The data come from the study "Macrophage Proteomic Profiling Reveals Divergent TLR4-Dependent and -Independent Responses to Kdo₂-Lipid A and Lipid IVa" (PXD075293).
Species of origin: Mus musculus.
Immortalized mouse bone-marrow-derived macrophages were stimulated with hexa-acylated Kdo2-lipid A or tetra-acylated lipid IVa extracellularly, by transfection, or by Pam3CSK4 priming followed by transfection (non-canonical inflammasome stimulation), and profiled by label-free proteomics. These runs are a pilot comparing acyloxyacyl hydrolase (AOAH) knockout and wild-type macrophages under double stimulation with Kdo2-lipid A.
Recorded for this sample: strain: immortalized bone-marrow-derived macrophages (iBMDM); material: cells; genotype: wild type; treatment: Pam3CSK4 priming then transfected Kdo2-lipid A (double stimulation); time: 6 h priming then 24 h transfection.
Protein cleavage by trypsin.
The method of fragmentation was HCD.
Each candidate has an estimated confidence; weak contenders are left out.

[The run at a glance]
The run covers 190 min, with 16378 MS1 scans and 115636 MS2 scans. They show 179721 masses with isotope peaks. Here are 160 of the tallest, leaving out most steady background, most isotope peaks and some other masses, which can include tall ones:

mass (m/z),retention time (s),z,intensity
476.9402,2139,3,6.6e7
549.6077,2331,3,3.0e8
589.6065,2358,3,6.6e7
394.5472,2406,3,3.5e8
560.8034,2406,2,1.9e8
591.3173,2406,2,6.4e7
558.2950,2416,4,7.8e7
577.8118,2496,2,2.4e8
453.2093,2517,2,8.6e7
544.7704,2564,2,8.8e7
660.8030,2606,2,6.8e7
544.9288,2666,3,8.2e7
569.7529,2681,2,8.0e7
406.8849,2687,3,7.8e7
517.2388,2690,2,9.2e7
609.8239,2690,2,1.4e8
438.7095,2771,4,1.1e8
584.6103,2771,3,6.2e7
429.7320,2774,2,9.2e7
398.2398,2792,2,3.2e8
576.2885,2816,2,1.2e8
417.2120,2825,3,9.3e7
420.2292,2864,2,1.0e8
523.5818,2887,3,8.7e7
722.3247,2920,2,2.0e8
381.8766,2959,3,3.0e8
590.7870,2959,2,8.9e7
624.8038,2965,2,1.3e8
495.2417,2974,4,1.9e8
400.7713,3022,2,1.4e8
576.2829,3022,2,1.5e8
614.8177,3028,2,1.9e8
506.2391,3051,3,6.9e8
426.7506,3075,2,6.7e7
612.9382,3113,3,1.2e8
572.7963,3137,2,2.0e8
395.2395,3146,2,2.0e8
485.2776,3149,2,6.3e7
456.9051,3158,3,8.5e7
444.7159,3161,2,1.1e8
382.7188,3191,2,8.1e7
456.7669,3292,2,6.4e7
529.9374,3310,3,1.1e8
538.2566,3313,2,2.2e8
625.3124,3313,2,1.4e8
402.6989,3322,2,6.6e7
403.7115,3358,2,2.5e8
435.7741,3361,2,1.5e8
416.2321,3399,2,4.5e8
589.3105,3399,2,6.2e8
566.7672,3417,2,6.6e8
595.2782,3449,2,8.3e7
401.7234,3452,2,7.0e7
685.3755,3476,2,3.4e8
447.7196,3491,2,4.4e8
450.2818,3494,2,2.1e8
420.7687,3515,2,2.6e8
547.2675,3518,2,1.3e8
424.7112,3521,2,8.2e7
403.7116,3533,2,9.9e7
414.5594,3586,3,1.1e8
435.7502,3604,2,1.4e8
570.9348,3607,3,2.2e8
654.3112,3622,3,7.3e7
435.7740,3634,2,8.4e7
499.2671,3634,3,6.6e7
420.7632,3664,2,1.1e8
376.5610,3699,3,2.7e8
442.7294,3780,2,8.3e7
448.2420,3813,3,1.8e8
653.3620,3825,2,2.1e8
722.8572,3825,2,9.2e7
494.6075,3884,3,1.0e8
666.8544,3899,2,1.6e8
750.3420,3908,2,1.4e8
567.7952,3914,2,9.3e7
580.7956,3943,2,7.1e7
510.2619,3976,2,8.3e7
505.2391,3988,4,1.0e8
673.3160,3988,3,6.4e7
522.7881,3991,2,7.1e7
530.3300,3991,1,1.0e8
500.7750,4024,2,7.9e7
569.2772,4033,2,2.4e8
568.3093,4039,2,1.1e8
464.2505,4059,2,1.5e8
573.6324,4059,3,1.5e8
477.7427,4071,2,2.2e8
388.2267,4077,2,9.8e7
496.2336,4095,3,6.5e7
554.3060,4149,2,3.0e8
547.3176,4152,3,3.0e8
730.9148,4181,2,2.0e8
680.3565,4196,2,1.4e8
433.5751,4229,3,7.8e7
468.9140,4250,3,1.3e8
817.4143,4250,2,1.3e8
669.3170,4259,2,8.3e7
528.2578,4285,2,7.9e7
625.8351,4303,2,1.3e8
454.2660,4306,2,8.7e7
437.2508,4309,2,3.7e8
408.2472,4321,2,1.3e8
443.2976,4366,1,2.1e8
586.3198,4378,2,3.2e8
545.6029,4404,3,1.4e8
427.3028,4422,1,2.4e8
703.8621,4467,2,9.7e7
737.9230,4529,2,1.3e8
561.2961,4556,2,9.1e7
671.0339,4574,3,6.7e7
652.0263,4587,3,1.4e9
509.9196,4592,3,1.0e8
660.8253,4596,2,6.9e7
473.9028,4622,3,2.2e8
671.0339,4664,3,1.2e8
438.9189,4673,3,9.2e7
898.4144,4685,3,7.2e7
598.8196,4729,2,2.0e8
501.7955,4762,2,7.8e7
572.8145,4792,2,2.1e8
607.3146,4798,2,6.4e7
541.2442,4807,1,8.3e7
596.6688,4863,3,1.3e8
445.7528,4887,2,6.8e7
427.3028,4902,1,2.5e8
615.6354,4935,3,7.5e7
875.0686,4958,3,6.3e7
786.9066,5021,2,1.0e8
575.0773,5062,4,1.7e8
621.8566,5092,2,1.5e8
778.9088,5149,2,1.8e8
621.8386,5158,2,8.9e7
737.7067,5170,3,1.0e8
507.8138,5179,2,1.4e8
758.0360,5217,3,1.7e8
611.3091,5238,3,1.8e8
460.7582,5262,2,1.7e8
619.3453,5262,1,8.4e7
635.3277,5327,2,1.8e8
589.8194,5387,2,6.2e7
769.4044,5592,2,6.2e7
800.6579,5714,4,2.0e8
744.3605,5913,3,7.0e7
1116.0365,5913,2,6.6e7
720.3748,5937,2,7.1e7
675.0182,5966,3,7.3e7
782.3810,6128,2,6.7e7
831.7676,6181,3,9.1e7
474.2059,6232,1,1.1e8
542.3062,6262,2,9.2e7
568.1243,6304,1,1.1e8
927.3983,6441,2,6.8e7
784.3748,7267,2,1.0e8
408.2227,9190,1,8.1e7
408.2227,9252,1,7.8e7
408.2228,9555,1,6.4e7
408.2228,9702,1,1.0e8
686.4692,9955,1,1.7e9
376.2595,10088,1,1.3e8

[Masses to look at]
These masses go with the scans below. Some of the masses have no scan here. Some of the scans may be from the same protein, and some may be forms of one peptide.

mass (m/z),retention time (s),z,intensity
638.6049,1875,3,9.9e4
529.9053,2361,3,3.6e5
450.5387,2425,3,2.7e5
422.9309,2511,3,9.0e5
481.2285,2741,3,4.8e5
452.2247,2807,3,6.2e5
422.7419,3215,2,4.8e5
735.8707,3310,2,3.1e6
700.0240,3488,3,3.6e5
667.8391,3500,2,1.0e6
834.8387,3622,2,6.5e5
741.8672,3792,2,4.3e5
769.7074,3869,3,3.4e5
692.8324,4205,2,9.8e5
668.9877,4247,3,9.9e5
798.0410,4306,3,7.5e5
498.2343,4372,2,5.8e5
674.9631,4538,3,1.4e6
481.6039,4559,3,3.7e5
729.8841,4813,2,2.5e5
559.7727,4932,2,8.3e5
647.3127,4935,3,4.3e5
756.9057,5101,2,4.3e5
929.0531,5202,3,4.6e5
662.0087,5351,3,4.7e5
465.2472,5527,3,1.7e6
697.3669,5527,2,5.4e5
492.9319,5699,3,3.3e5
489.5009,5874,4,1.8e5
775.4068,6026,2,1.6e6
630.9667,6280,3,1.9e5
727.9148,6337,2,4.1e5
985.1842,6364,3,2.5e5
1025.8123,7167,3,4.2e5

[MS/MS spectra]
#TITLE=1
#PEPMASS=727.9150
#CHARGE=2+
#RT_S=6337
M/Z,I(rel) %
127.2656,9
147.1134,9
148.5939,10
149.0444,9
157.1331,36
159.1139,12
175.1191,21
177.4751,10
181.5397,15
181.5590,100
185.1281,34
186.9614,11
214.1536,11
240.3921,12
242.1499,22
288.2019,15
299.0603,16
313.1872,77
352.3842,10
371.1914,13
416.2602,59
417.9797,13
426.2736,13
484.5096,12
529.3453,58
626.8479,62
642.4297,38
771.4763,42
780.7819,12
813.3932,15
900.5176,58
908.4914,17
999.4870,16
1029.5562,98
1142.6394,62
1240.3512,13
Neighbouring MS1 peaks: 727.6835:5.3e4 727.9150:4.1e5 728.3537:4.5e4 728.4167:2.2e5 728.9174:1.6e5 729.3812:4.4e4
ID: ALQLEEELIQLR (0.99)
Source protein: Coiled-coil domain-containing protein 88B (Ccdc88b, Q4QRL3)
Annotated peaks: 157.1331 is a2, 175.1191 is y1, 185.1281 is b2, 214.1536 is internal LQ-CO, 242.1499 is internal LQ, 288.2019 is y2, 313.1872 is b3, 371.1914 is internal QLE, 416.2602 is y3, 426.2736 is b4, 529.3453 is y4, 626.8479 is y10-H2O 2+, 642.4297 is y5, 771.4763 is y6, 813.3932 is b7, 900.5176 is y7, 1029.5562 is y8, 1142.6394 is y9

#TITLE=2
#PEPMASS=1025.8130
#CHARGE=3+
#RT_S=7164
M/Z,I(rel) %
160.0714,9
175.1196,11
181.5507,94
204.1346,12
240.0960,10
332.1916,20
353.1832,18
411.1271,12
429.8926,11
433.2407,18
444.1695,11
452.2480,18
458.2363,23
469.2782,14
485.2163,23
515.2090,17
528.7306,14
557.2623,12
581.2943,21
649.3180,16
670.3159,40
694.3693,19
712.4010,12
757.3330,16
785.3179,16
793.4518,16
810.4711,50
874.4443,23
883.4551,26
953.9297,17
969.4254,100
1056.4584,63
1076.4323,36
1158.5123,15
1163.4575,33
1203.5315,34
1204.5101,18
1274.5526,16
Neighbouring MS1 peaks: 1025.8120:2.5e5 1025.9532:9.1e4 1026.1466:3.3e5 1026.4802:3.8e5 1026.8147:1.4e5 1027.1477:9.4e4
ID: QQLVELVAEQADLEQAFSPSDP[Oxidation]DC[Carbamidomethyl]VDR (0.20); alternatively QQLVELVAEQADLEQAFSP[Oxidation]SDPDC[Carbamidomethyl]VDR (0.20)
These differ only in where the modification sits.
Source protein: Apoptosis inhibitor 5 (Api5, O35841), if the peptide is right
Annotated peaks for the leading candidate: 175.1196 is y1, 240.0960 is b2-NH3, 353.1832 is b3-NH3, 452.2480 is b4-NH3, 469.2782 is b4, 581.2943 is b5-NH3, 694.3693 is b6-NH3, 793.4518 is b7-NH3, 810.4711 is b7, 969.4254 is y17 2+, 1076.4323 is y9, 1163.4575 is y10

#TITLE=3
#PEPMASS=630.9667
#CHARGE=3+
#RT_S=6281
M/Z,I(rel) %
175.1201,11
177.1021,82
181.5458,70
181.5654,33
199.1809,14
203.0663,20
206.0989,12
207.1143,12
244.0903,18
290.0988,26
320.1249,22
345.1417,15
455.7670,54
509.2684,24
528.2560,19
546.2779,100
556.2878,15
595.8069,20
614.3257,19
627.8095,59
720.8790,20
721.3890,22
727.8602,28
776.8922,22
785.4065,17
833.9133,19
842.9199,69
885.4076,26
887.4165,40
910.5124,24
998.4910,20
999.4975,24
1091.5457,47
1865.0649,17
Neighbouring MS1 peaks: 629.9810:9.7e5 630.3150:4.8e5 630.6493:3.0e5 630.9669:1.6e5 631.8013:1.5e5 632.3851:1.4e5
ID: SDSFSLYPQFM[Oxidation]FHLR (0.85)
Source protein: Protein transport protein Sec23B (Sec23b, Q9D662)
Annotated peaks: 175.1201 is y1, 203.0663 is b2, 290.0988 is b3, 546.2779 is y8 2+, 595.8069 is y9-CH4SO 2+, 627.8095 is y9 2+, 727.8602 is y11 2+, 1091.5457 is y8

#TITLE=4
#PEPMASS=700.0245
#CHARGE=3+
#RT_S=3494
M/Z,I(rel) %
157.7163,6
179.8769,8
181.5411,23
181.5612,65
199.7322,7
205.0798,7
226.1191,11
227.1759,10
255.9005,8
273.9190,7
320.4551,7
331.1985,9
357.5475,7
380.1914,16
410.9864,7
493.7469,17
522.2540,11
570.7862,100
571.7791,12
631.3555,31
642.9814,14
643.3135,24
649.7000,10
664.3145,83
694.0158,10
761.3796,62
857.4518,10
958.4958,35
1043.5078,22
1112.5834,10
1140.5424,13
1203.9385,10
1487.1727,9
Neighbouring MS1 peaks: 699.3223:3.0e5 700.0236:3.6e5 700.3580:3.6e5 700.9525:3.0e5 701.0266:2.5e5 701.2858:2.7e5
ID: K[Carbamidomethyl]VQFAPETPGPQPSAETTR (0.25); alternatively [Carbamidomethyl]-KVQFAPETPGPQPSAETTR (0.10)
These differ only in where the modification sits.
Source protein: Beta-arrestin-2 (Arrb2, Q91YI4), if the peptide is right
Annotated peaks for the leading candidate: 226.1191 is internal PQ, 380.1914 is internal PGPQ, 493.7469 is y9 2+, 522.2540 is y10 2+, 570.7862 is y11 2+, 631.3555 is b5, 664.3145 is y6, 694.0158 is p-H2O 3+, 761.3796 is y7, 857.4518 is b7, 958.4958 is b8, 1043.5078 is y10, 1112.5834 is b10, 1140.5424 is y11

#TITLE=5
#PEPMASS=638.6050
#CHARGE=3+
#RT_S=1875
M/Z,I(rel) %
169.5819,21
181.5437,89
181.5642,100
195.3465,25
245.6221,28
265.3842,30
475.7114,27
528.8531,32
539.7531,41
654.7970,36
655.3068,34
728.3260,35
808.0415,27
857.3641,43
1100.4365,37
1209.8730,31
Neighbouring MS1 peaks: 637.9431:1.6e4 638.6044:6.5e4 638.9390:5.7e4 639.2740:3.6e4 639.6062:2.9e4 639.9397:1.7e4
ID: EAEEM[Oxidation]TEKPEM[Oxidation]TAEEK (0.90)
Source protein: Cilia- and flagella-associated protein 36 (Cfap36, Q8C6E0)
Annotated peaks: 475.7114 is y8 2+, 539.7531 is y9 2+, 654.7970 is y11 2+, 728.3260 is y12 2+, 857.3641 is y14 2+

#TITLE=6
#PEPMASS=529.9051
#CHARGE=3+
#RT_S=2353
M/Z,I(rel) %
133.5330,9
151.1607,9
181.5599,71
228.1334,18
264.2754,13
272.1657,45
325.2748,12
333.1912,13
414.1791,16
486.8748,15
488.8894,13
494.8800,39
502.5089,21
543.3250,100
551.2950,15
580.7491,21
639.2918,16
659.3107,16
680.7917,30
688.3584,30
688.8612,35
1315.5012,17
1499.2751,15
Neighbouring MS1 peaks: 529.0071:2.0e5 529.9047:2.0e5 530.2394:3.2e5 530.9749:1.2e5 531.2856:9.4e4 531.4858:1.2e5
ID: LNEAAVGNC[Carbamidomethyl]AEHM[Oxidation]R (0.60)
Source protein: Coiled-coil-helix-coiled-coil-helix domain-containing protein 5 (Chchd5, Q9CQP3), if the peptide is right
Annotated peaks: 228.1334 is b2, 580.7491 is y10 2+, 680.7917 is y12 2+

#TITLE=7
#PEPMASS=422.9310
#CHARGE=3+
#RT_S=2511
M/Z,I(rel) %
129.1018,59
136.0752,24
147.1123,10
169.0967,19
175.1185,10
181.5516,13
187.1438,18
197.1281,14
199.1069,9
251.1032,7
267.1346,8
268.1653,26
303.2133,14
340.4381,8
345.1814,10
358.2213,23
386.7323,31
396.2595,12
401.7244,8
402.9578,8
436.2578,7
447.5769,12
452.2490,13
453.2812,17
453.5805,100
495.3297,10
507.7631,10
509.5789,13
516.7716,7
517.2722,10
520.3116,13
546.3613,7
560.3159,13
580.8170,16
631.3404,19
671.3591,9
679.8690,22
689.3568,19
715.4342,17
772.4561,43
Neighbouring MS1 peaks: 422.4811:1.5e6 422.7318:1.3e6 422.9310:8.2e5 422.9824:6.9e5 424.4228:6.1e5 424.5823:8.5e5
ID: KVPAVPETLK[Carbamidomethyl]K (0.70)
Source protein: Large ribosomal subunit protein uL30 (Rpl7, P14148), if the peptide is right
Annotated peaks: 129.1018 is y1-H2O, 147.1123 is y1, 386.7323 is y6 2+, 396.2595 is b4, 495.3297 is b5, 520.3116 is y9 2+, 546.3613 is y4, 772.4561 is y6

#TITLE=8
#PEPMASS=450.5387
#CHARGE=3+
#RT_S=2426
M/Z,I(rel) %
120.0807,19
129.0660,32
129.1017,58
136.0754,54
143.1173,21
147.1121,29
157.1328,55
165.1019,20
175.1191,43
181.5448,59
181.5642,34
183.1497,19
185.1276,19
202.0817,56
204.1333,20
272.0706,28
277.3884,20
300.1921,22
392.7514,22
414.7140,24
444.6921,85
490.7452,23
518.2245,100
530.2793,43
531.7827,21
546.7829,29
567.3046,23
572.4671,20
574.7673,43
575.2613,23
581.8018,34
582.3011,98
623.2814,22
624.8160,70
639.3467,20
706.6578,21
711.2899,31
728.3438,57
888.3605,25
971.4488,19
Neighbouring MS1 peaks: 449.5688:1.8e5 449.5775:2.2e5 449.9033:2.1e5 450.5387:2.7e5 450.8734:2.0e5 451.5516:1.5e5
ID: SNIFC[Carbamidomethyl]SNTNHR (0.99)
Source protein: Protein PML (Pml, Q60953)
Annotated peaks: 120.0807 is Imm-F, 175.1191 is y1, 202.0817 is b2, 444.6921 is y7 2+, 518.2245 is y8 2+, 574.7673 is y9 2+, 623.2814 is y10-NH3 2+, 728.3438 is y6

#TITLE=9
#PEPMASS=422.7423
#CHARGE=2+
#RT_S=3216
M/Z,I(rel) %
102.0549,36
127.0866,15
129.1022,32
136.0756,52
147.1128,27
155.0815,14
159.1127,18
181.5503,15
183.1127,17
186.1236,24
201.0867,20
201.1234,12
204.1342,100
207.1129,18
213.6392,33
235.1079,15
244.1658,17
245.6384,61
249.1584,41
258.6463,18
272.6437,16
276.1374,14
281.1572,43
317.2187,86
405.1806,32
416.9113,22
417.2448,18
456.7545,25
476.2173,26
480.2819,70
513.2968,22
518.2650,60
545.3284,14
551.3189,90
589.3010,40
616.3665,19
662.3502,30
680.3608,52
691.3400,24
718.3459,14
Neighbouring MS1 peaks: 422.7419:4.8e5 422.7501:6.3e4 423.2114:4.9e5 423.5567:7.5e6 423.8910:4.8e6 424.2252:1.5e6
ID: EVAGLEVK (0.90)
Source protein: Coiled-coil domain-containing protein 88B (Ccdc88b, Q4QRL3)
Annotated peaks: 102.0549 is a1, 129.1022 is y1-H2O, 147.1128 is y1, 201.1234 is a2, 545.3284 is y5, 616.3665 is y6, 680.3608 is b7-H2O
Likely also present: M[Oxidation]KEIAEAYLGK/3 at m/z 423.56, with 204.1342 is y2, 276.1374 is b2, 317.2187 is y3, 405.1806 is b3, 480.2819 is y4, 518.2650 is b4, 551.3189 is y5, 589.3010 is b5, 718.3459 is b6

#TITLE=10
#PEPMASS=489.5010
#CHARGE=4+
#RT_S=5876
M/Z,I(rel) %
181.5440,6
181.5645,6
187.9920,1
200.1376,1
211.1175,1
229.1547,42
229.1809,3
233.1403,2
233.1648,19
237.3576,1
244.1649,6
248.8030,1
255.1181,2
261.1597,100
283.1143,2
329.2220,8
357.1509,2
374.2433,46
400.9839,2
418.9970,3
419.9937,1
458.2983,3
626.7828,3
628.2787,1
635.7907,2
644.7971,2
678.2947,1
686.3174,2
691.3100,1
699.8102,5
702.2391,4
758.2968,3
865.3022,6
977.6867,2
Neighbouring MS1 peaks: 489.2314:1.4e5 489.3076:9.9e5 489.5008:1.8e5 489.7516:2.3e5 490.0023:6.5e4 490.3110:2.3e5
ID: no confident match

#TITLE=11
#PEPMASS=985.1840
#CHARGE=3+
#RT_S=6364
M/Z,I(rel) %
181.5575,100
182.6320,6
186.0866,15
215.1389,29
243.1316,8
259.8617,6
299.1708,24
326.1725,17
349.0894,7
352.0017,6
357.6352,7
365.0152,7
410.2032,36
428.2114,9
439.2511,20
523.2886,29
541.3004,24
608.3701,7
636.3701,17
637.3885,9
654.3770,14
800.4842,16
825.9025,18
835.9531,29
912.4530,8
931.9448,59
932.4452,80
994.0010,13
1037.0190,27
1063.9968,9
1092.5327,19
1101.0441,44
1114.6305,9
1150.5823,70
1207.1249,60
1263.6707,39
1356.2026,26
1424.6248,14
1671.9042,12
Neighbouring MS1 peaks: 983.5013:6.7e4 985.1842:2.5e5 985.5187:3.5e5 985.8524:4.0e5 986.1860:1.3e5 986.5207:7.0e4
ID: EIGQLIVQSAEDPEKSDSQVIQDIALK (0.90)
Source protein: DENN domain-containing protein 10 (Dennd10, Q9D8N2)
Annotated peaks: 186.0866 is internal GQ, 215.1389 is a2, 243.1316 is b2, 299.1708 is internal IGQ, 410.2032 is b4-H2O, 428.2114 is b4, 523.2886 is b5-H2O, 541.3004 is b5, 636.3701 is b6-H2O, 654.3770 is b6, 800.4842 is y7, 835.9531 is y15 2+, 1037.0190 is y19 2+, 1092.5327 is y20-NH3 2+, 1101.0441 is y20 2+, 1114.6305 is y10, 1150.5823 is y21 2+, 1207.1249 is y22 2+, 1263.6707 is y23 2+, 1356.2026 is y25 2+

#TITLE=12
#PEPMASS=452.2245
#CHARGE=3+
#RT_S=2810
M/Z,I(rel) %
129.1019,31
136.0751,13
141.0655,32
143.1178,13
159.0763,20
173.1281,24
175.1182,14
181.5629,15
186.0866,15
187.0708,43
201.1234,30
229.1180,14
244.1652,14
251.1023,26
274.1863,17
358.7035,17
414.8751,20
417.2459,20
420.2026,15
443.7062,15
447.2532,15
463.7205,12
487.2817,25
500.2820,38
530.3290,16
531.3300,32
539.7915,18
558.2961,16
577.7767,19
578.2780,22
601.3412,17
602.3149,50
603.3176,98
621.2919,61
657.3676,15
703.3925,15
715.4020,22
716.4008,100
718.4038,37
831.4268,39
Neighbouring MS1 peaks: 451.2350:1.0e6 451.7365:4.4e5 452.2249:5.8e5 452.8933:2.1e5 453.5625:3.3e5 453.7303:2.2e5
ID: LSDLSHSDPEVR (0.99)
Source protein: HEAT repeat-containing protein 6 (Heatr6, Q6P1G0)
Annotated peaks: 173.1281 is a2, 175.1182 is y1, 201.1234 is b2, 274.1863 is y2, 420.2026 is y7 2+, 463.7205 is y8 2+, 500.2820 is y4, 577.7767 is y10 2+, 578.2780 is y10 2+ isotope, 621.2919 is y11 2+

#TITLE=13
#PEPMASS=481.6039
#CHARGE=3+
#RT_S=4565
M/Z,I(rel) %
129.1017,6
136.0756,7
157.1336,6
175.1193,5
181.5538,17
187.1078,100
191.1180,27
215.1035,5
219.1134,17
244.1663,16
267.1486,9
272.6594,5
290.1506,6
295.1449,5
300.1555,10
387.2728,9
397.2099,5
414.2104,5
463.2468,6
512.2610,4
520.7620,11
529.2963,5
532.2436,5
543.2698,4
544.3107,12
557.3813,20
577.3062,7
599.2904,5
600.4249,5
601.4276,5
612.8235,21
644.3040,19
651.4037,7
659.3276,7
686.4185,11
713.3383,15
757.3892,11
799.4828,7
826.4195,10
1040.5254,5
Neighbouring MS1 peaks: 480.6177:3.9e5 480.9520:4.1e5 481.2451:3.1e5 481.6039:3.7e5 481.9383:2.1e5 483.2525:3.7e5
ID: RQETELEGLLVR (0.99)
Source protein: Coiled-coil domain-containing protein 88B (Ccdc88b, Q4QRL3)
Annotated peaks: 175.1193 is y1, 387.2728 is y3, 414.2104 is b3, 557.3813 is y5, 644.3040 is b5, 686.4185 is y6, 757.3892 is b6

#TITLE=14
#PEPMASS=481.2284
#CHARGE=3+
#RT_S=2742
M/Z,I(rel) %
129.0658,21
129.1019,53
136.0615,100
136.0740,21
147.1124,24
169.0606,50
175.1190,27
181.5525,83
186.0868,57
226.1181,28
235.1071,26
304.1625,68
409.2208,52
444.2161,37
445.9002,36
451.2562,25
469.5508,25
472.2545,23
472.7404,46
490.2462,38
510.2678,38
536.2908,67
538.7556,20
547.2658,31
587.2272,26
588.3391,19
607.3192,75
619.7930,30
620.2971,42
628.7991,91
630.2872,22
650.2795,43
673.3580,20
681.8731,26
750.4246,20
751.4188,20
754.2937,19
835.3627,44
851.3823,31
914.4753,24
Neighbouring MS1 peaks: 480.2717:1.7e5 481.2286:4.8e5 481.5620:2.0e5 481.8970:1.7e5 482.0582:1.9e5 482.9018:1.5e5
ID: GQYNKEDPTSFR (0.99)
Source protein: Protein transport protein Sec23B (Sec23b, Q9D662)
Annotated peaks: 136.0740 is Imm-Y, 169.0606 is b2-NH3, 175.1190 is y1, 186.0868 is b2, 235.1071 is internal SF, 304.1625 is y5 2+, 409.2208 is y3, 490.2462 is y8 2+, 510.2678 is y4, 538.7556 is y9-NH3 2+, 547.2658 is y9 2+, 607.3192 is y5, 619.7930 is y10-H2O 2+, 620.2971 is y10-NH3 2+, 628.7991 is y10 2+, 835.3627 is b7, 851.3823 is y7

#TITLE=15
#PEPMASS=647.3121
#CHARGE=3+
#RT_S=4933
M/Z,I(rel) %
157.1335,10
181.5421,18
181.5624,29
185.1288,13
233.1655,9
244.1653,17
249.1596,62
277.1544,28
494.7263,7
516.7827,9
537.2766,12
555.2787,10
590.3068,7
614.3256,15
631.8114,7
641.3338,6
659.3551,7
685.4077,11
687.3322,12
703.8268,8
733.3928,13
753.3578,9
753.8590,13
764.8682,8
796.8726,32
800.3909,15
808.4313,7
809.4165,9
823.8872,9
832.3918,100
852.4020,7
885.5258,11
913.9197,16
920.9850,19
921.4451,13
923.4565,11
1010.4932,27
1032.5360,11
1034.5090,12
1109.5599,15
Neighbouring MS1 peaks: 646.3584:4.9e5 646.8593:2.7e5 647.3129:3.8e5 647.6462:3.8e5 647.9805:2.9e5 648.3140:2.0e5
ID: LYASDQEVLDM[Oxidation]HSFLR (0.90)
Source protein: Protein PML (Pml, Q60953)
Annotated peaks: 249.1596 is a2, 277.1544 is b2, 631.8114 is y10 2+, 659.3551 is y5, 687.3322 is y11-NH3 2+, 753.3578 is y12 2+, 753.8590 is y12 2+ isotope, 764.8682 is y13-CH4SO 2+, 796.8726 is y13 2+, 800.3909 is y14-CH4SO 2+, 823.8872 is y14-NH3 2+, 832.3918 is y14 2+, 913.9197 is y15 2+, 1034.5090 is y8

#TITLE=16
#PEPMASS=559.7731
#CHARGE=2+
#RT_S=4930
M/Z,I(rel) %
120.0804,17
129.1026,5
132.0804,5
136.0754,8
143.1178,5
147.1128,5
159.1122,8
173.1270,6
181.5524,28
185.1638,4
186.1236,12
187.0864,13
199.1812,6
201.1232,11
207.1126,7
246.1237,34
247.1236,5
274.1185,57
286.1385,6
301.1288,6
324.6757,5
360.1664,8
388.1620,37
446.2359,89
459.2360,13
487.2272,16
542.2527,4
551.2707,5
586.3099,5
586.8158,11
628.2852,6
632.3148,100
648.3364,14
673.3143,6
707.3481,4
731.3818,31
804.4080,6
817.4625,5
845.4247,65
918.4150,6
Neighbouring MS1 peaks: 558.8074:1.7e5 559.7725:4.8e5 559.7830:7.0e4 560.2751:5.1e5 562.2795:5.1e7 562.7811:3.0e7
ID: SWNVWPSSR (0.98)
Source protein: Protein transport protein Sec23B (Sec23b, Q9D662) (or a close relative)
Annotated peaks: 246.1237 is a2, 274.1185 is b2, 301.1288 is internal WN, 360.1664 is a3, 388.1620 is b3, 446.2359 is y4, 459.2360 is a4, 487.2272 is b4, 632.3148 is y5, 673.3143 is b5, 731.3818 is y6, 845.4247 is y7

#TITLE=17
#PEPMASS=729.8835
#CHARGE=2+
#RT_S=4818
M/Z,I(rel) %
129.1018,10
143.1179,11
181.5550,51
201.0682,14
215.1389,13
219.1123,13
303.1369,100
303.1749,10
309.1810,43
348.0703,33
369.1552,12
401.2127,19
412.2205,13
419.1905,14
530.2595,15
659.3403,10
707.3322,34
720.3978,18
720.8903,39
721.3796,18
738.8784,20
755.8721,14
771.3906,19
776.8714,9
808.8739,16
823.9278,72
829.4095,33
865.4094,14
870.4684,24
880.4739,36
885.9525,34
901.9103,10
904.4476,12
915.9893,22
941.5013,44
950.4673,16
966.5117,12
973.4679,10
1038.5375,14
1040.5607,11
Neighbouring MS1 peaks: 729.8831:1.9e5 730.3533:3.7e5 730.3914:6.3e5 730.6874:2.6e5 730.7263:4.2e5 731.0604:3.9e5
ID: FAEAVAVQLEPER (0.99)
Source protein: Rho GTPase-activating protein 30 (Arhgap30, Q640N3)
Annotated peaks: 219.1123 is b2, 401.2127 is y3, 419.1905 is b4, 530.2595 is y4, 721.3796 is p-NH3 2+, 771.3906 is y6, 870.4684 is y7, 941.5013 is y8, 1040.5607 is y9

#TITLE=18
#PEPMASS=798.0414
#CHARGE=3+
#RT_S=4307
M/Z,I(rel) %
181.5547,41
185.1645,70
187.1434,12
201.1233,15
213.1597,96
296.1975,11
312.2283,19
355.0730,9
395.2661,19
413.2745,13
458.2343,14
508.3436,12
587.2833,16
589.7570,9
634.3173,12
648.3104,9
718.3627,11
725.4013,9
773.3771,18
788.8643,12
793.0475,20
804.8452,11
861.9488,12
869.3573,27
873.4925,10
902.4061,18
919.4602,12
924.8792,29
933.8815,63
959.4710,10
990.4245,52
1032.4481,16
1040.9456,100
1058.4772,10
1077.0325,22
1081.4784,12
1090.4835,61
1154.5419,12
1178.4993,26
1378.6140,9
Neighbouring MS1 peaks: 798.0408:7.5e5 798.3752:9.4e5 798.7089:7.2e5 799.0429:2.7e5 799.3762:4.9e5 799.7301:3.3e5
ID: VLVTIEEDDTVM[Oxidation]EESVESHSK (0.99)
Source protein: N-acetylneuraminate-9-phosphate synthase (Nans, Q99J77)
Annotated peaks: 185.1645 is a2, 201.1233 is internal VT, 213.1597 is b2, 312.2283 is b3, 395.2661 is b4-H2O, 413.2745 is b4, 458.2343 is y4, 508.3436 is b5-H2O, 587.2833 is y5, 589.7570 is y10 2+, 773.3771 is y7, 804.8452 is y14 2+, 869.3573 is y15 2+, 924.8792 is y16-H2O 2+, 933.8815 is y16 2+, 990.4245 is y17 2+, 1040.9456 is y18 2+, 1058.4772 is y19-CH4SO 2+, 1081.4784 is y19-H2O 2+, 1090.4835 is y19 2+, 1178.4993 is y10, 1378.6140 is y12

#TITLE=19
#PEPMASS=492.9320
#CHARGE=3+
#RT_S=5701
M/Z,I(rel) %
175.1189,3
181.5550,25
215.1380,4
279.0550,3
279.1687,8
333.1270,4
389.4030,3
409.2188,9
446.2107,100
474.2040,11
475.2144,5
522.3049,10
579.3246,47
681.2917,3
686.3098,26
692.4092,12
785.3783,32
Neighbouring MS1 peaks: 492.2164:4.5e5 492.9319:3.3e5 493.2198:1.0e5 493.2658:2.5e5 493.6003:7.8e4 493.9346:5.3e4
ID: GREDLDVLGLSFR (0.99)
Source protein: Beta-arrestin-2 (Arrb2, Q91YI4)
Annotated peaks: 175.1189 is y1, 409.2188 is y3, 522.3049 is y4, 579.3246 is y5, 686.3098 is b6, 692.4092 is y6, 785.3783 is b7

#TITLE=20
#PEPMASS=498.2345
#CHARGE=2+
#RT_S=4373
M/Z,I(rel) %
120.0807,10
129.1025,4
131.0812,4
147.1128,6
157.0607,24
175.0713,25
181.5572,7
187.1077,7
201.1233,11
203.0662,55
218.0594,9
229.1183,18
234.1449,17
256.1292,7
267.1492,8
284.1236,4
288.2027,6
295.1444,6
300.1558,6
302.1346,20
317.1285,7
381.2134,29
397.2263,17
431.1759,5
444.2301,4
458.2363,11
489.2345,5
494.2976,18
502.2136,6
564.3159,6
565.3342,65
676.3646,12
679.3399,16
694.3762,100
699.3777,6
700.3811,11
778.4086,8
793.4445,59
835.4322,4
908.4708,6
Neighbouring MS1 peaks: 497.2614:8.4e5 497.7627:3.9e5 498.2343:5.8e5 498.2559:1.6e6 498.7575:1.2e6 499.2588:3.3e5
ID: C[Carbamidomethyl]GVDFEIR (0.85)
Source protein: Beta-arrestin-2 (Arrb2, Q91YI4)
Annotated peaks: 120.0807 is Imm-F, 218.0594 is b2, 288.2027 is y2, 317.1285 is b3, 489.2345 is p-H2O 2+, 564.3159 is y4, 679.3399 is y5, 778.4086 is y6, 835.4322 is y7

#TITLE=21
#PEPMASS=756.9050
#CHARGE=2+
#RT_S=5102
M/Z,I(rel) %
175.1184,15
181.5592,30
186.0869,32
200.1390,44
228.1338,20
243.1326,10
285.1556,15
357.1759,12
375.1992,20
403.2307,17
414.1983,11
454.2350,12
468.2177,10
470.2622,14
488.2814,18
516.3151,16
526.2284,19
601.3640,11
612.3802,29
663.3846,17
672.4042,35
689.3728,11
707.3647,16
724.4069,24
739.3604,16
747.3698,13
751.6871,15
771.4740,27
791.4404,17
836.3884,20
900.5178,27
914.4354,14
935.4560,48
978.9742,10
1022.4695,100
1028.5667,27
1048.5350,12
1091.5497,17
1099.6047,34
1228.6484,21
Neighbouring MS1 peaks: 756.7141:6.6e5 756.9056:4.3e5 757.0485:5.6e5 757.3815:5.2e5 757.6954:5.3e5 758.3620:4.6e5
ID: ANVEAQEVALLAER (0.99)
Source protein: Coiled-coil domain-containing protein 88B (Ccdc88b, Q4QRL3)
Annotated peaks: 175.1184 is y1, 186.0869 is b2, 285.1556 is b3, 357.1759 is internal QEV, 375.1992 is y3, 414.1983 is b4, 488.2814 is y4, 601.3640 is y5, 672.4042 is y6, 771.4740 is y7, 900.5178 is y8, 1028.5667 is y9, 1099.6047 is y10, 1228.6484 is y11

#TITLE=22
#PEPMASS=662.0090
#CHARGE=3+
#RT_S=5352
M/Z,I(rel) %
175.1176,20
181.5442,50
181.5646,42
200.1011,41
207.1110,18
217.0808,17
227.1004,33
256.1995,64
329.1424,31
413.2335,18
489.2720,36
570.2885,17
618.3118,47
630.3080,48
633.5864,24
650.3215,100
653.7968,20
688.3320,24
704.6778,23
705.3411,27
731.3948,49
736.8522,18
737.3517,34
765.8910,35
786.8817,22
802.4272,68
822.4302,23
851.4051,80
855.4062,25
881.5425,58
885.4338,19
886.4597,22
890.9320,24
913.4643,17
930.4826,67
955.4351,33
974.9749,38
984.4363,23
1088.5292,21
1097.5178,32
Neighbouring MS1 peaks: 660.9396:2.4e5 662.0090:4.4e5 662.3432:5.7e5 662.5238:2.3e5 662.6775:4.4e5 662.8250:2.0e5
ID: AQVEAAEQQVQALESQVR (0.99)
Source protein: Coiled-coil domain-containing protein 88B (Ccdc88b, Q4QRL3)
Annotated peaks: 175.1176 is y1, 200.1011 is b2, 329.1424 is internal AEQ, 489.2720 is y4, 570.2885 is b6, 618.3118 is y5, 731.3948 is y6, 802.4272 is y7, 913.4643 is y8-NH3, 930.4826 is y8, 955.4351 is b9

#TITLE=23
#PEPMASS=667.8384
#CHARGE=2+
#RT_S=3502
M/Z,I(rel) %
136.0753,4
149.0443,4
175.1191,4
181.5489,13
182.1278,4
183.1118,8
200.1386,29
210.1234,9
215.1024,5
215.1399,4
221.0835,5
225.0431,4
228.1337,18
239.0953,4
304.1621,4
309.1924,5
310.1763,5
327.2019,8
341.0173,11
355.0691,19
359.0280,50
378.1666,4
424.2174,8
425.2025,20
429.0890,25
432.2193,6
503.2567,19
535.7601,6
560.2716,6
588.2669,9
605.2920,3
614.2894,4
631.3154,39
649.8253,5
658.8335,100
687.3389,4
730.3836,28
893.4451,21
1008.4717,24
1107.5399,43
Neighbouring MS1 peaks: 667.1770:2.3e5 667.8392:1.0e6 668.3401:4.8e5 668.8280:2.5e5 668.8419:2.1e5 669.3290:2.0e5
ID: QVVDYVQAQER (0.99)
Source protein: Protein PML (Pml, Q60953)
Annotated peaks: 136.0753 is Imm-Y, 175.1191 is y1, 200.1386 is a2, 210.1234 is b2-H2O, 215.1024 is internal VD, 228.1337 is b2, 304.1621 is y2, 309.1924 is b3-H2O, 310.1763 is b3-NH3, 327.2019 is b3, 378.1666 is internal VDY, 424.2174 is b4-H2O, 425.2025 is b4-NH3, 432.2193 is y3, 503.2567 is y4, 588.2669 is b5-NH3, 605.2920 is b5, 614.2894 is y5-NH3, 631.3154 is y5, 658.8335 is p-H2O 2+, 687.3389 is b6-NH3, 730.3836 is y6, 893.4451 is y7, 1008.4717 is y8, 1107.5399 is y9

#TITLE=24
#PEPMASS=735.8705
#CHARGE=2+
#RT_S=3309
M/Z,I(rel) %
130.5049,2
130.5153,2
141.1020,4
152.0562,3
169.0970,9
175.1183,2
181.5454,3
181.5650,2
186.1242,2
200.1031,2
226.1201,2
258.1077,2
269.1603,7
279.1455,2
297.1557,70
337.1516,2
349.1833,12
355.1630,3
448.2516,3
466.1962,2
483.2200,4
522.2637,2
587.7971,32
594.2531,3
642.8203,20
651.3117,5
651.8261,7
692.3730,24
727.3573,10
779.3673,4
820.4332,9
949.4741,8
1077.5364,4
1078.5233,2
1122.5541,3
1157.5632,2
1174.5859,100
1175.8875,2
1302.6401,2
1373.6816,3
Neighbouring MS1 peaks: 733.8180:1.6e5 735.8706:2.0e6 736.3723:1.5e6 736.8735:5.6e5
ID: PAQPQEQPFVSSR (0.99)
Source protein: Protein transport protein Sec23B (Sec23b, Q9D662)
Annotated peaks: 141.1020 is a2, 169.0970 is b2, 175.1183 is y1, 200.1031 is internal AQ, 226.1201 is internal QP, 258.1077 is internal QE, 269.1603 is a3, 279.1455 is b3-H2O, 297.1557 is b3, 337.1516 is internal PQE-H2O, 349.1833 is y3, 355.1630 is internal PQE, 448.2516 is y4, 483.2200 is internal QPQE, 522.2637 is b5, 587.7971 is y10 2+, 642.8203 is y11-H2O 2+, 651.3117 is b6, 651.8261 is y11 2+, 692.3730 is y6, 727.3573 is p-NH3 2+, 779.3673 is b7, 820.4332 is y7, 949.4741 is y8, 1077.5364 is y9, 1122.5541 is b10, 1157.5632 is y10-NH3, 1174.5859 is y10, 1302.6401 is y11, 1373.6816 is y12

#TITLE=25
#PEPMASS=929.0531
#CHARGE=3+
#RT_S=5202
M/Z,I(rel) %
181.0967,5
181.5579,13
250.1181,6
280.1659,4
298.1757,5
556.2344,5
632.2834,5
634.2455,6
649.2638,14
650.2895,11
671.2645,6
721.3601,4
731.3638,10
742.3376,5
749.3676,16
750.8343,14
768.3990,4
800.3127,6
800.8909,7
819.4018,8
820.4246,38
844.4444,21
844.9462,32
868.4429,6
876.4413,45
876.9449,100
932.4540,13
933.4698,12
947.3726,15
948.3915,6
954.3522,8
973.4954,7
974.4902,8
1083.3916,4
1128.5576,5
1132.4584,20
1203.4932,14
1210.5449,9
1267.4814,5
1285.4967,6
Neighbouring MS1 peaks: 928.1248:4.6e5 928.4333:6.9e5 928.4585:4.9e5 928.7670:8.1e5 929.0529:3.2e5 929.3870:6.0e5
ID: NYEDGM[Oxidation]EVETTPTVAGQFEDADVDH (0.90)
Source protein: Methylosome subunit pICln (Clns1a, Q61189)
Annotated peaks: 250.1181 is a2, 280.1659 is internal PTV-H2O, 298.1757 is internal PTV, 556.2344 is y5, 671.2645 is y6, 750.8343 is y14 2+, 800.3127 is y7, 947.3726 is y8, 954.3522 is b8, 1083.3916 is b9, 1132.4584 is y10, 1203.4932 is y11, 1267.4814 is b11-H2O, 1285.4967 is b11

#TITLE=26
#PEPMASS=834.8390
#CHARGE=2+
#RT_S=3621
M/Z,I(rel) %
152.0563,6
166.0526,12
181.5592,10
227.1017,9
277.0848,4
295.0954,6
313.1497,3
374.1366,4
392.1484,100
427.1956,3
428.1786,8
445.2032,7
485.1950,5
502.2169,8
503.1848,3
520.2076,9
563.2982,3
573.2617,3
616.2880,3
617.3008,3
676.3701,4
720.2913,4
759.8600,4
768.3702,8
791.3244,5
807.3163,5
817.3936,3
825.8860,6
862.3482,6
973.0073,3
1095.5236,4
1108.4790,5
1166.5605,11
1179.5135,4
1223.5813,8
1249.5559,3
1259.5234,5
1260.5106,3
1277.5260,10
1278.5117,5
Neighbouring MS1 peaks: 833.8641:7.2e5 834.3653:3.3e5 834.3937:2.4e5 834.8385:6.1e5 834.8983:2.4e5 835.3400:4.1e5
ID: FESPDSQASAEQPEM[Oxidation] (0.99)
Source protein: Vacuolar protein sorting-associated protein 26A (Vps26a, P40336)
Annotated peaks: 166.0526 is y1, 227.1017 is internal PE, 277.0848 is y2-H2O, 295.0954 is y2, 374.1366 is y3-H2O, 392.1484 is y3, 428.1786 is internal PDSQ, 503.1848 is y4-NH3, 520.2076 is y4, 720.2913 is y6, 791.3244 is b7, 807.3163 is y7, 862.3482 is b8, 1259.5234 is b12-H2O, 1260.5106 is b12-NH3, 1277.5260 is b12

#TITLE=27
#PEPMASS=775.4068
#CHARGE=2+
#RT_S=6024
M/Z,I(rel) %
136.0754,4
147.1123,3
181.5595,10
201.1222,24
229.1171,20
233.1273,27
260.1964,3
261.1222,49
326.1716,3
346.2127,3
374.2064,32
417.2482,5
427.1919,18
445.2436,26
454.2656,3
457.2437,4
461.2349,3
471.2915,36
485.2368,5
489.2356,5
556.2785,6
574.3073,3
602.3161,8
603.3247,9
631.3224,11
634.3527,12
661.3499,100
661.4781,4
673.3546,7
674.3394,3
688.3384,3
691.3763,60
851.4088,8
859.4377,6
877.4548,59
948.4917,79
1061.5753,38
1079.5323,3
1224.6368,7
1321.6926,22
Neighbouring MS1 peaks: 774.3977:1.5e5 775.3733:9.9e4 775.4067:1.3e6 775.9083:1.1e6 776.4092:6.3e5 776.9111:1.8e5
ID: VEPYIAWGYPNLK (0.99)
Source protein: Large ribosomal subunit protein uL30 (Rpl7, P14148)
Annotated peaks: 136.0754 is Imm-Y, 147.1123 is y1, 201.1222 is a2, 229.1171 is b2, 233.1273 is internal PY-CO, 260.1964 is y2, 261.1222 is internal PY, 326.1716 is b3, 374.2064 is internal PYI, 445.2436 is internal PYIA, 454.2656 is y4-NH3, 461.2349 is a4, 471.2915 is y4, 489.2356 is b4, 602.3161 is b5, 631.3224 is internal PYIAW, 634.3527 is y5, 661.3499 is y11 2+, 673.3546 is b6, 691.3763 is y6, 859.4377 is b7, 877.4548 is y7, 948.4917 is y8, 1061.5753 is y9, 1224.6368 is y10, 1321.6926 is y11

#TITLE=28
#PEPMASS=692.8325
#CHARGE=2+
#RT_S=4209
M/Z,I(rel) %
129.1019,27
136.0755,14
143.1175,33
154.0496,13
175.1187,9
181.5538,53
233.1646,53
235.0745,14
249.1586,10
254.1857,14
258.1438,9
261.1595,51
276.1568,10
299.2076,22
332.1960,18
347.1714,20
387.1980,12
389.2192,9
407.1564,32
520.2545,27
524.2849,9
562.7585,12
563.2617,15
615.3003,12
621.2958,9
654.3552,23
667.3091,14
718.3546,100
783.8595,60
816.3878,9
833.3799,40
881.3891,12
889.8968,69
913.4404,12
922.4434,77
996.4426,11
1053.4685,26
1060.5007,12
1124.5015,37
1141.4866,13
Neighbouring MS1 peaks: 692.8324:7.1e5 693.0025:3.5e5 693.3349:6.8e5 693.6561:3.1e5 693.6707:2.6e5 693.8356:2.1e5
ID: FLAGYDPTPTM[Oxidation]R (0.90); alternatively FLAGYDPTP[Oxidation]TMR (0.10)
These differ only in where the modification sits.
Source protein: Vacuolar protein sorting-associated protein 26A (Vps26a, P40336)
Annotated peaks for the leading candidate: 136.0755 is Imm-Y, 175.1187 is y1, 233.1646 is a2, 261.1595 is b2, 332.1960 is b3, 389.2192 is b4, 407.1564 is internal AGYD, 520.2545 is y4, 562.7585 is y10 2+, 563.2617 is y10 2+ isotope, 621.2958 is y5, 654.3552 is y6-CH4SO, 667.3091 is b6, 718.3546 is y6, 833.3799 is y7, 996.4426 is y8, 1053.4685 is y9, 1060.5007 is y10-CH4SO, 1124.5015 is y10

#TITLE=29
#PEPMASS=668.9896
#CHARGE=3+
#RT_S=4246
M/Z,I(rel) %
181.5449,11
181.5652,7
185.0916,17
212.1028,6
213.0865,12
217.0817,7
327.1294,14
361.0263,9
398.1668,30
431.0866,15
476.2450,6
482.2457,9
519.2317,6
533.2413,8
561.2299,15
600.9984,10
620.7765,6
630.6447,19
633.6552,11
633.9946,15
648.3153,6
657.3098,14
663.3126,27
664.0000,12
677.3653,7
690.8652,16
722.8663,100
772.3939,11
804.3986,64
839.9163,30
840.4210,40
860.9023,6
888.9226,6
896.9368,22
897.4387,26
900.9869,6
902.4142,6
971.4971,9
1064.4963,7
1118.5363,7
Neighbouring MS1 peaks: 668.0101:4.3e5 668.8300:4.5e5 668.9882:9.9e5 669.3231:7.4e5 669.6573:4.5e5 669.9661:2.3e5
ID: DPNAYPQEHLYVM[Oxidation]VNAK (0.90)
Source protein: Methylosome subunit pICln (Clns1a, Q61189)
Annotated peaks: 185.0916 is a2, 212.1028 is internal PN, 213.0865 is b2, 327.1294 is b3, 398.1668 is b4, 561.2299 is b5, 630.6447 is y16 3+, 663.3126 is p-NH3 3+, 677.3653 is y6, 690.8652 is y12-CH4SO 2+, 722.8663 is y12 2+, 772.3939 is y13-CH4SO 2+, 804.3986 is y13 2+, 839.9163 is y14 2+, 840.4210 is y7, 896.9368 is y15 2+, 897.4387 is y15 2+ isotope

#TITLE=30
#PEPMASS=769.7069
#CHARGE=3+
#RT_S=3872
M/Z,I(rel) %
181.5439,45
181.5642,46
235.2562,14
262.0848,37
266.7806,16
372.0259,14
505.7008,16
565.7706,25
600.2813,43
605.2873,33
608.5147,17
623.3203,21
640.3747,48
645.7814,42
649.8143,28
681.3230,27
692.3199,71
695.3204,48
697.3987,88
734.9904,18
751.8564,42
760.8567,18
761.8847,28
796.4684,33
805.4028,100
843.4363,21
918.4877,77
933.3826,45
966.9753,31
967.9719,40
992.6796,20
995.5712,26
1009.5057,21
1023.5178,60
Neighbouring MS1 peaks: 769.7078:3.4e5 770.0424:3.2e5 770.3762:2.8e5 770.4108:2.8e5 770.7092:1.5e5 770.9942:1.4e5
ID: NM[Oxidation]IIDRENQC[Carbamidomethyl]VIISGESGAGK (0.90)
Source protein: Unconventional myosin-Ie (Myo1e, E9Q634)
Annotated peaks: 262.0848 is b2, 565.7706 is b9 2+, 605.2873 is y7, 645.7814 is b10 2+, 692.3199 is y8, 695.3204 is b11 2+, 751.8564 is b12 2+, 805.4028 is y9, 918.4877 is y10, 966.9753 is y18 2+, 1023.5178 is y19 2+

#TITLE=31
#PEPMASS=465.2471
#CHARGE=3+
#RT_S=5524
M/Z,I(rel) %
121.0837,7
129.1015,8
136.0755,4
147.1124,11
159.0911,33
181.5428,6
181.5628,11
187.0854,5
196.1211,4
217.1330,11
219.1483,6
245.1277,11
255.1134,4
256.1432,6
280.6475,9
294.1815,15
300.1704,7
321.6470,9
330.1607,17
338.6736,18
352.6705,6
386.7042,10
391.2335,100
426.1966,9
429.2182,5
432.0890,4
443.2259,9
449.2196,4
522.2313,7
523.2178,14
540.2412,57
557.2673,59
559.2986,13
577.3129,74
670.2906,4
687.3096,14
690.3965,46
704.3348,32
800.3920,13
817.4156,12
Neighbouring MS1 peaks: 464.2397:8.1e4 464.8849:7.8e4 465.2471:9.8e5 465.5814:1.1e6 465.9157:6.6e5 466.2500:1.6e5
ID: KEANNFLWPFK (0.99)
Source protein: Large ribosomal subunit protein uL30 (Rpl7, P14148)
Annotated peaks: 129.1015 is y1-H2O, 147.1124 is y1, 159.0911 is Imm-W, 196.1211 is y3 2+, 217.1330 is internal PF-CO, 245.1277 is internal PF, 280.6475 is y4-NH3 2+, 294.1815 is y2, 300.1704 is internal LW, 352.6705 is b6 2+, 391.2335 is y3, 426.1966 is b4-NH3, 443.2259 is b4, 540.2412 is b5-NH3, 557.2673 is b5, 559.2986 is y4-H2O, 577.3129 is y4, 687.3096 is b6-NH3, 690.3965 is y5, 704.3348 is b6, 800.3920 is b7-NH3, 817.4156 is b7

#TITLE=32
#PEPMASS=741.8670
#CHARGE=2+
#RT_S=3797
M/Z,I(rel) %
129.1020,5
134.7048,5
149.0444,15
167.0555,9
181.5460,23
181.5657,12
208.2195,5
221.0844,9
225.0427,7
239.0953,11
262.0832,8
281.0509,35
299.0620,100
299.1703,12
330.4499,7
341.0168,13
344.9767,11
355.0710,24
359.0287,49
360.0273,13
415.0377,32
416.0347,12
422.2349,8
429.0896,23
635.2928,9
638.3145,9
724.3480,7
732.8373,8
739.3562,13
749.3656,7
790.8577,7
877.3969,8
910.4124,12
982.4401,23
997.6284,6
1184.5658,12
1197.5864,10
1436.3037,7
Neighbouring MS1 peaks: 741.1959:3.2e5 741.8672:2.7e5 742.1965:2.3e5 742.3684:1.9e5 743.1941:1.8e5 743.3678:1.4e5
ID: GIQAQM[Oxidation]VTTDFQK (0.85)
Source protein: Proteasome subunit beta type-3 (Psmb3, Q9R1P1)
Annotated peaks: 129.1020 is y1-H2O, 299.1703 is b3, 422.2349 is y3, 638.3145 is y5, 739.3562 is y6, 1184.5658 is y10

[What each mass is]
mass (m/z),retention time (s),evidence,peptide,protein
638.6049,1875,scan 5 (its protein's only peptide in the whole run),EAEEM[Oxidation]TEKPEM[Oxidation]TAEEK,Cfap36 (rests on one peptide)
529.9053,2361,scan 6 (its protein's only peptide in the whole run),LNEAAVGNC[Carbamidomethyl]AEHM[Oxidation]R (uncertain),"Chchd5, if the peptide is right (rests on one peptide)"
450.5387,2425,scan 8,SNIFC[Carbamidomethyl]SNTNHR,Pml
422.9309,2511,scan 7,KVPAVPETLK[Carbamidomethyl]K (uncertain),"Rpl7, if the peptide is right"
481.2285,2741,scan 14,GQYNKEDPTSFR,Sec23b
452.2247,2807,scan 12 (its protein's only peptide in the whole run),LSDLSHSDPEVR,Heatr6 (rests on one peptide)
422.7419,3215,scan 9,EVAGLEVK,Ccdc88b
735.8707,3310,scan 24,PAQPQEQPFVSSR,Sec23b
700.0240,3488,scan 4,K[Carbamidomethyl]VQFAPETPGPQPSAETTR (only a guess),"Arrb2, if the peptide is right"
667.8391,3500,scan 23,QVVDYVQAQER,Pml
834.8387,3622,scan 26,FESPDSQASAEQPEM[Oxidation],Vps26a
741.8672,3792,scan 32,GIQAQM[Oxidation]VTTDFQK,Psmb3
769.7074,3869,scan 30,NM[Oxidation]IIDRENQC[Carbamidomethyl]VIISGESGAGK,Myo1e
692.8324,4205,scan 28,FLAGYDPTPTM[Oxidation]R (site uncertain),Vps26a
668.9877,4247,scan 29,DPNAYPQEHLYVM[Oxidation]VNAK,Clns1a
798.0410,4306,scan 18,VLVTIEEDDTVM[Oxidation]EESVESHSK,Nans
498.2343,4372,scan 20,C[Carbamidomethyl]GVDFEIR,Arrb2
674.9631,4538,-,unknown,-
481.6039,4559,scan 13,RQETELEGLLVR,Ccdc88b
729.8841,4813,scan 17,FAEAVAVQLEPER,Arhgap30
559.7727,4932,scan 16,SWNVWPSSR,Sec23b (or a close relative)
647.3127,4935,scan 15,LYASDQEVLDM[Oxidation]HSFLR,Pml
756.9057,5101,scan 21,ANVEAQEVALLAER,Ccdc88b
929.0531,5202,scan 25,NYEDGM[Oxidation]EVETTPTVAGQFEDADVDH,Clns1a
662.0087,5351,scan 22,AQVEAAEQQVQALESQVR,Ccdc88b
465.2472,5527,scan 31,KEANNFLWPFK,Rpl7
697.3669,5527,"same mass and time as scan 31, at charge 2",KEANNFLWPFK,Rpl7
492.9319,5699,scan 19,GREDLDVLGLSFR,Arrb2
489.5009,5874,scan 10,unknown,-
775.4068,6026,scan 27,VEPYIAWGYPNLK,Rpl7
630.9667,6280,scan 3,SDSFSLYPQFM[Oxidation]FHLR,Sec23b
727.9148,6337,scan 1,ALQLEEELIQLR,Ccdc88b
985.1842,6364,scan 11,EIGQLIVQSAEDPEKSDSQVIQDIALK,Dennd10
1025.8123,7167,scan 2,QQLVELVAEQADLEQAFSPSDP[Oxidation]DC[Carbamidomethyl]VDR (only a guess),"Api5, if the peptide is right"

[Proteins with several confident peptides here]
- Scans 1, 9, 13, 21 and 22: 5 peptides of Coiled-coil domain-containing protein 88B (Ccdc88b, Q4QRL3). These scans cover residues 745-752, 842-859, 950-961, 1092-1103 and 1133-1146 of its 1481 residues.
- Scans 3, 14, 16 and 24: 4 peptides of Protein transport protein Sec23B (Sec23b, Q9D662). These scans cover residues 20-28, 218-230, 560-571 and 573-587 of its 767 residues. 1 of the peptides could also come from a close relative.
- Scans 8, 15 and 23: 3 peptides of Protein PML (Pml, Q60953). These scans cover residues 189-199, 289-299 and 342-357 of its 885 residues.
- Scans 19 and 20: 2 peptides of Beta-arrestin-2 (Arrb2, Q91YI4). These scans cover residues 65-77 and 141-148 of its 410 residues. Scan 4 may belong here too.
- Scans 25 and 29: 2 peptides of Methylosome subunit pICln (Clns1a, Q61189). These scans cover residues 69-85 and 212-236 of its 236 residues.
- Scans 26 and 28: 2 peptides of Vacuolar protein sorting-associated protein 26A (Vps26a, P40336). These scans cover residues 251-262 and 313-327 of its 327 residues.
- Scans 27 and 31: 2 peptides of Large ribosomal subunit protein uL30 (Rpl7, P14148). These scans cover residues 158-170 and 224-234 of its 270 residues. Scan 7 may belong here too.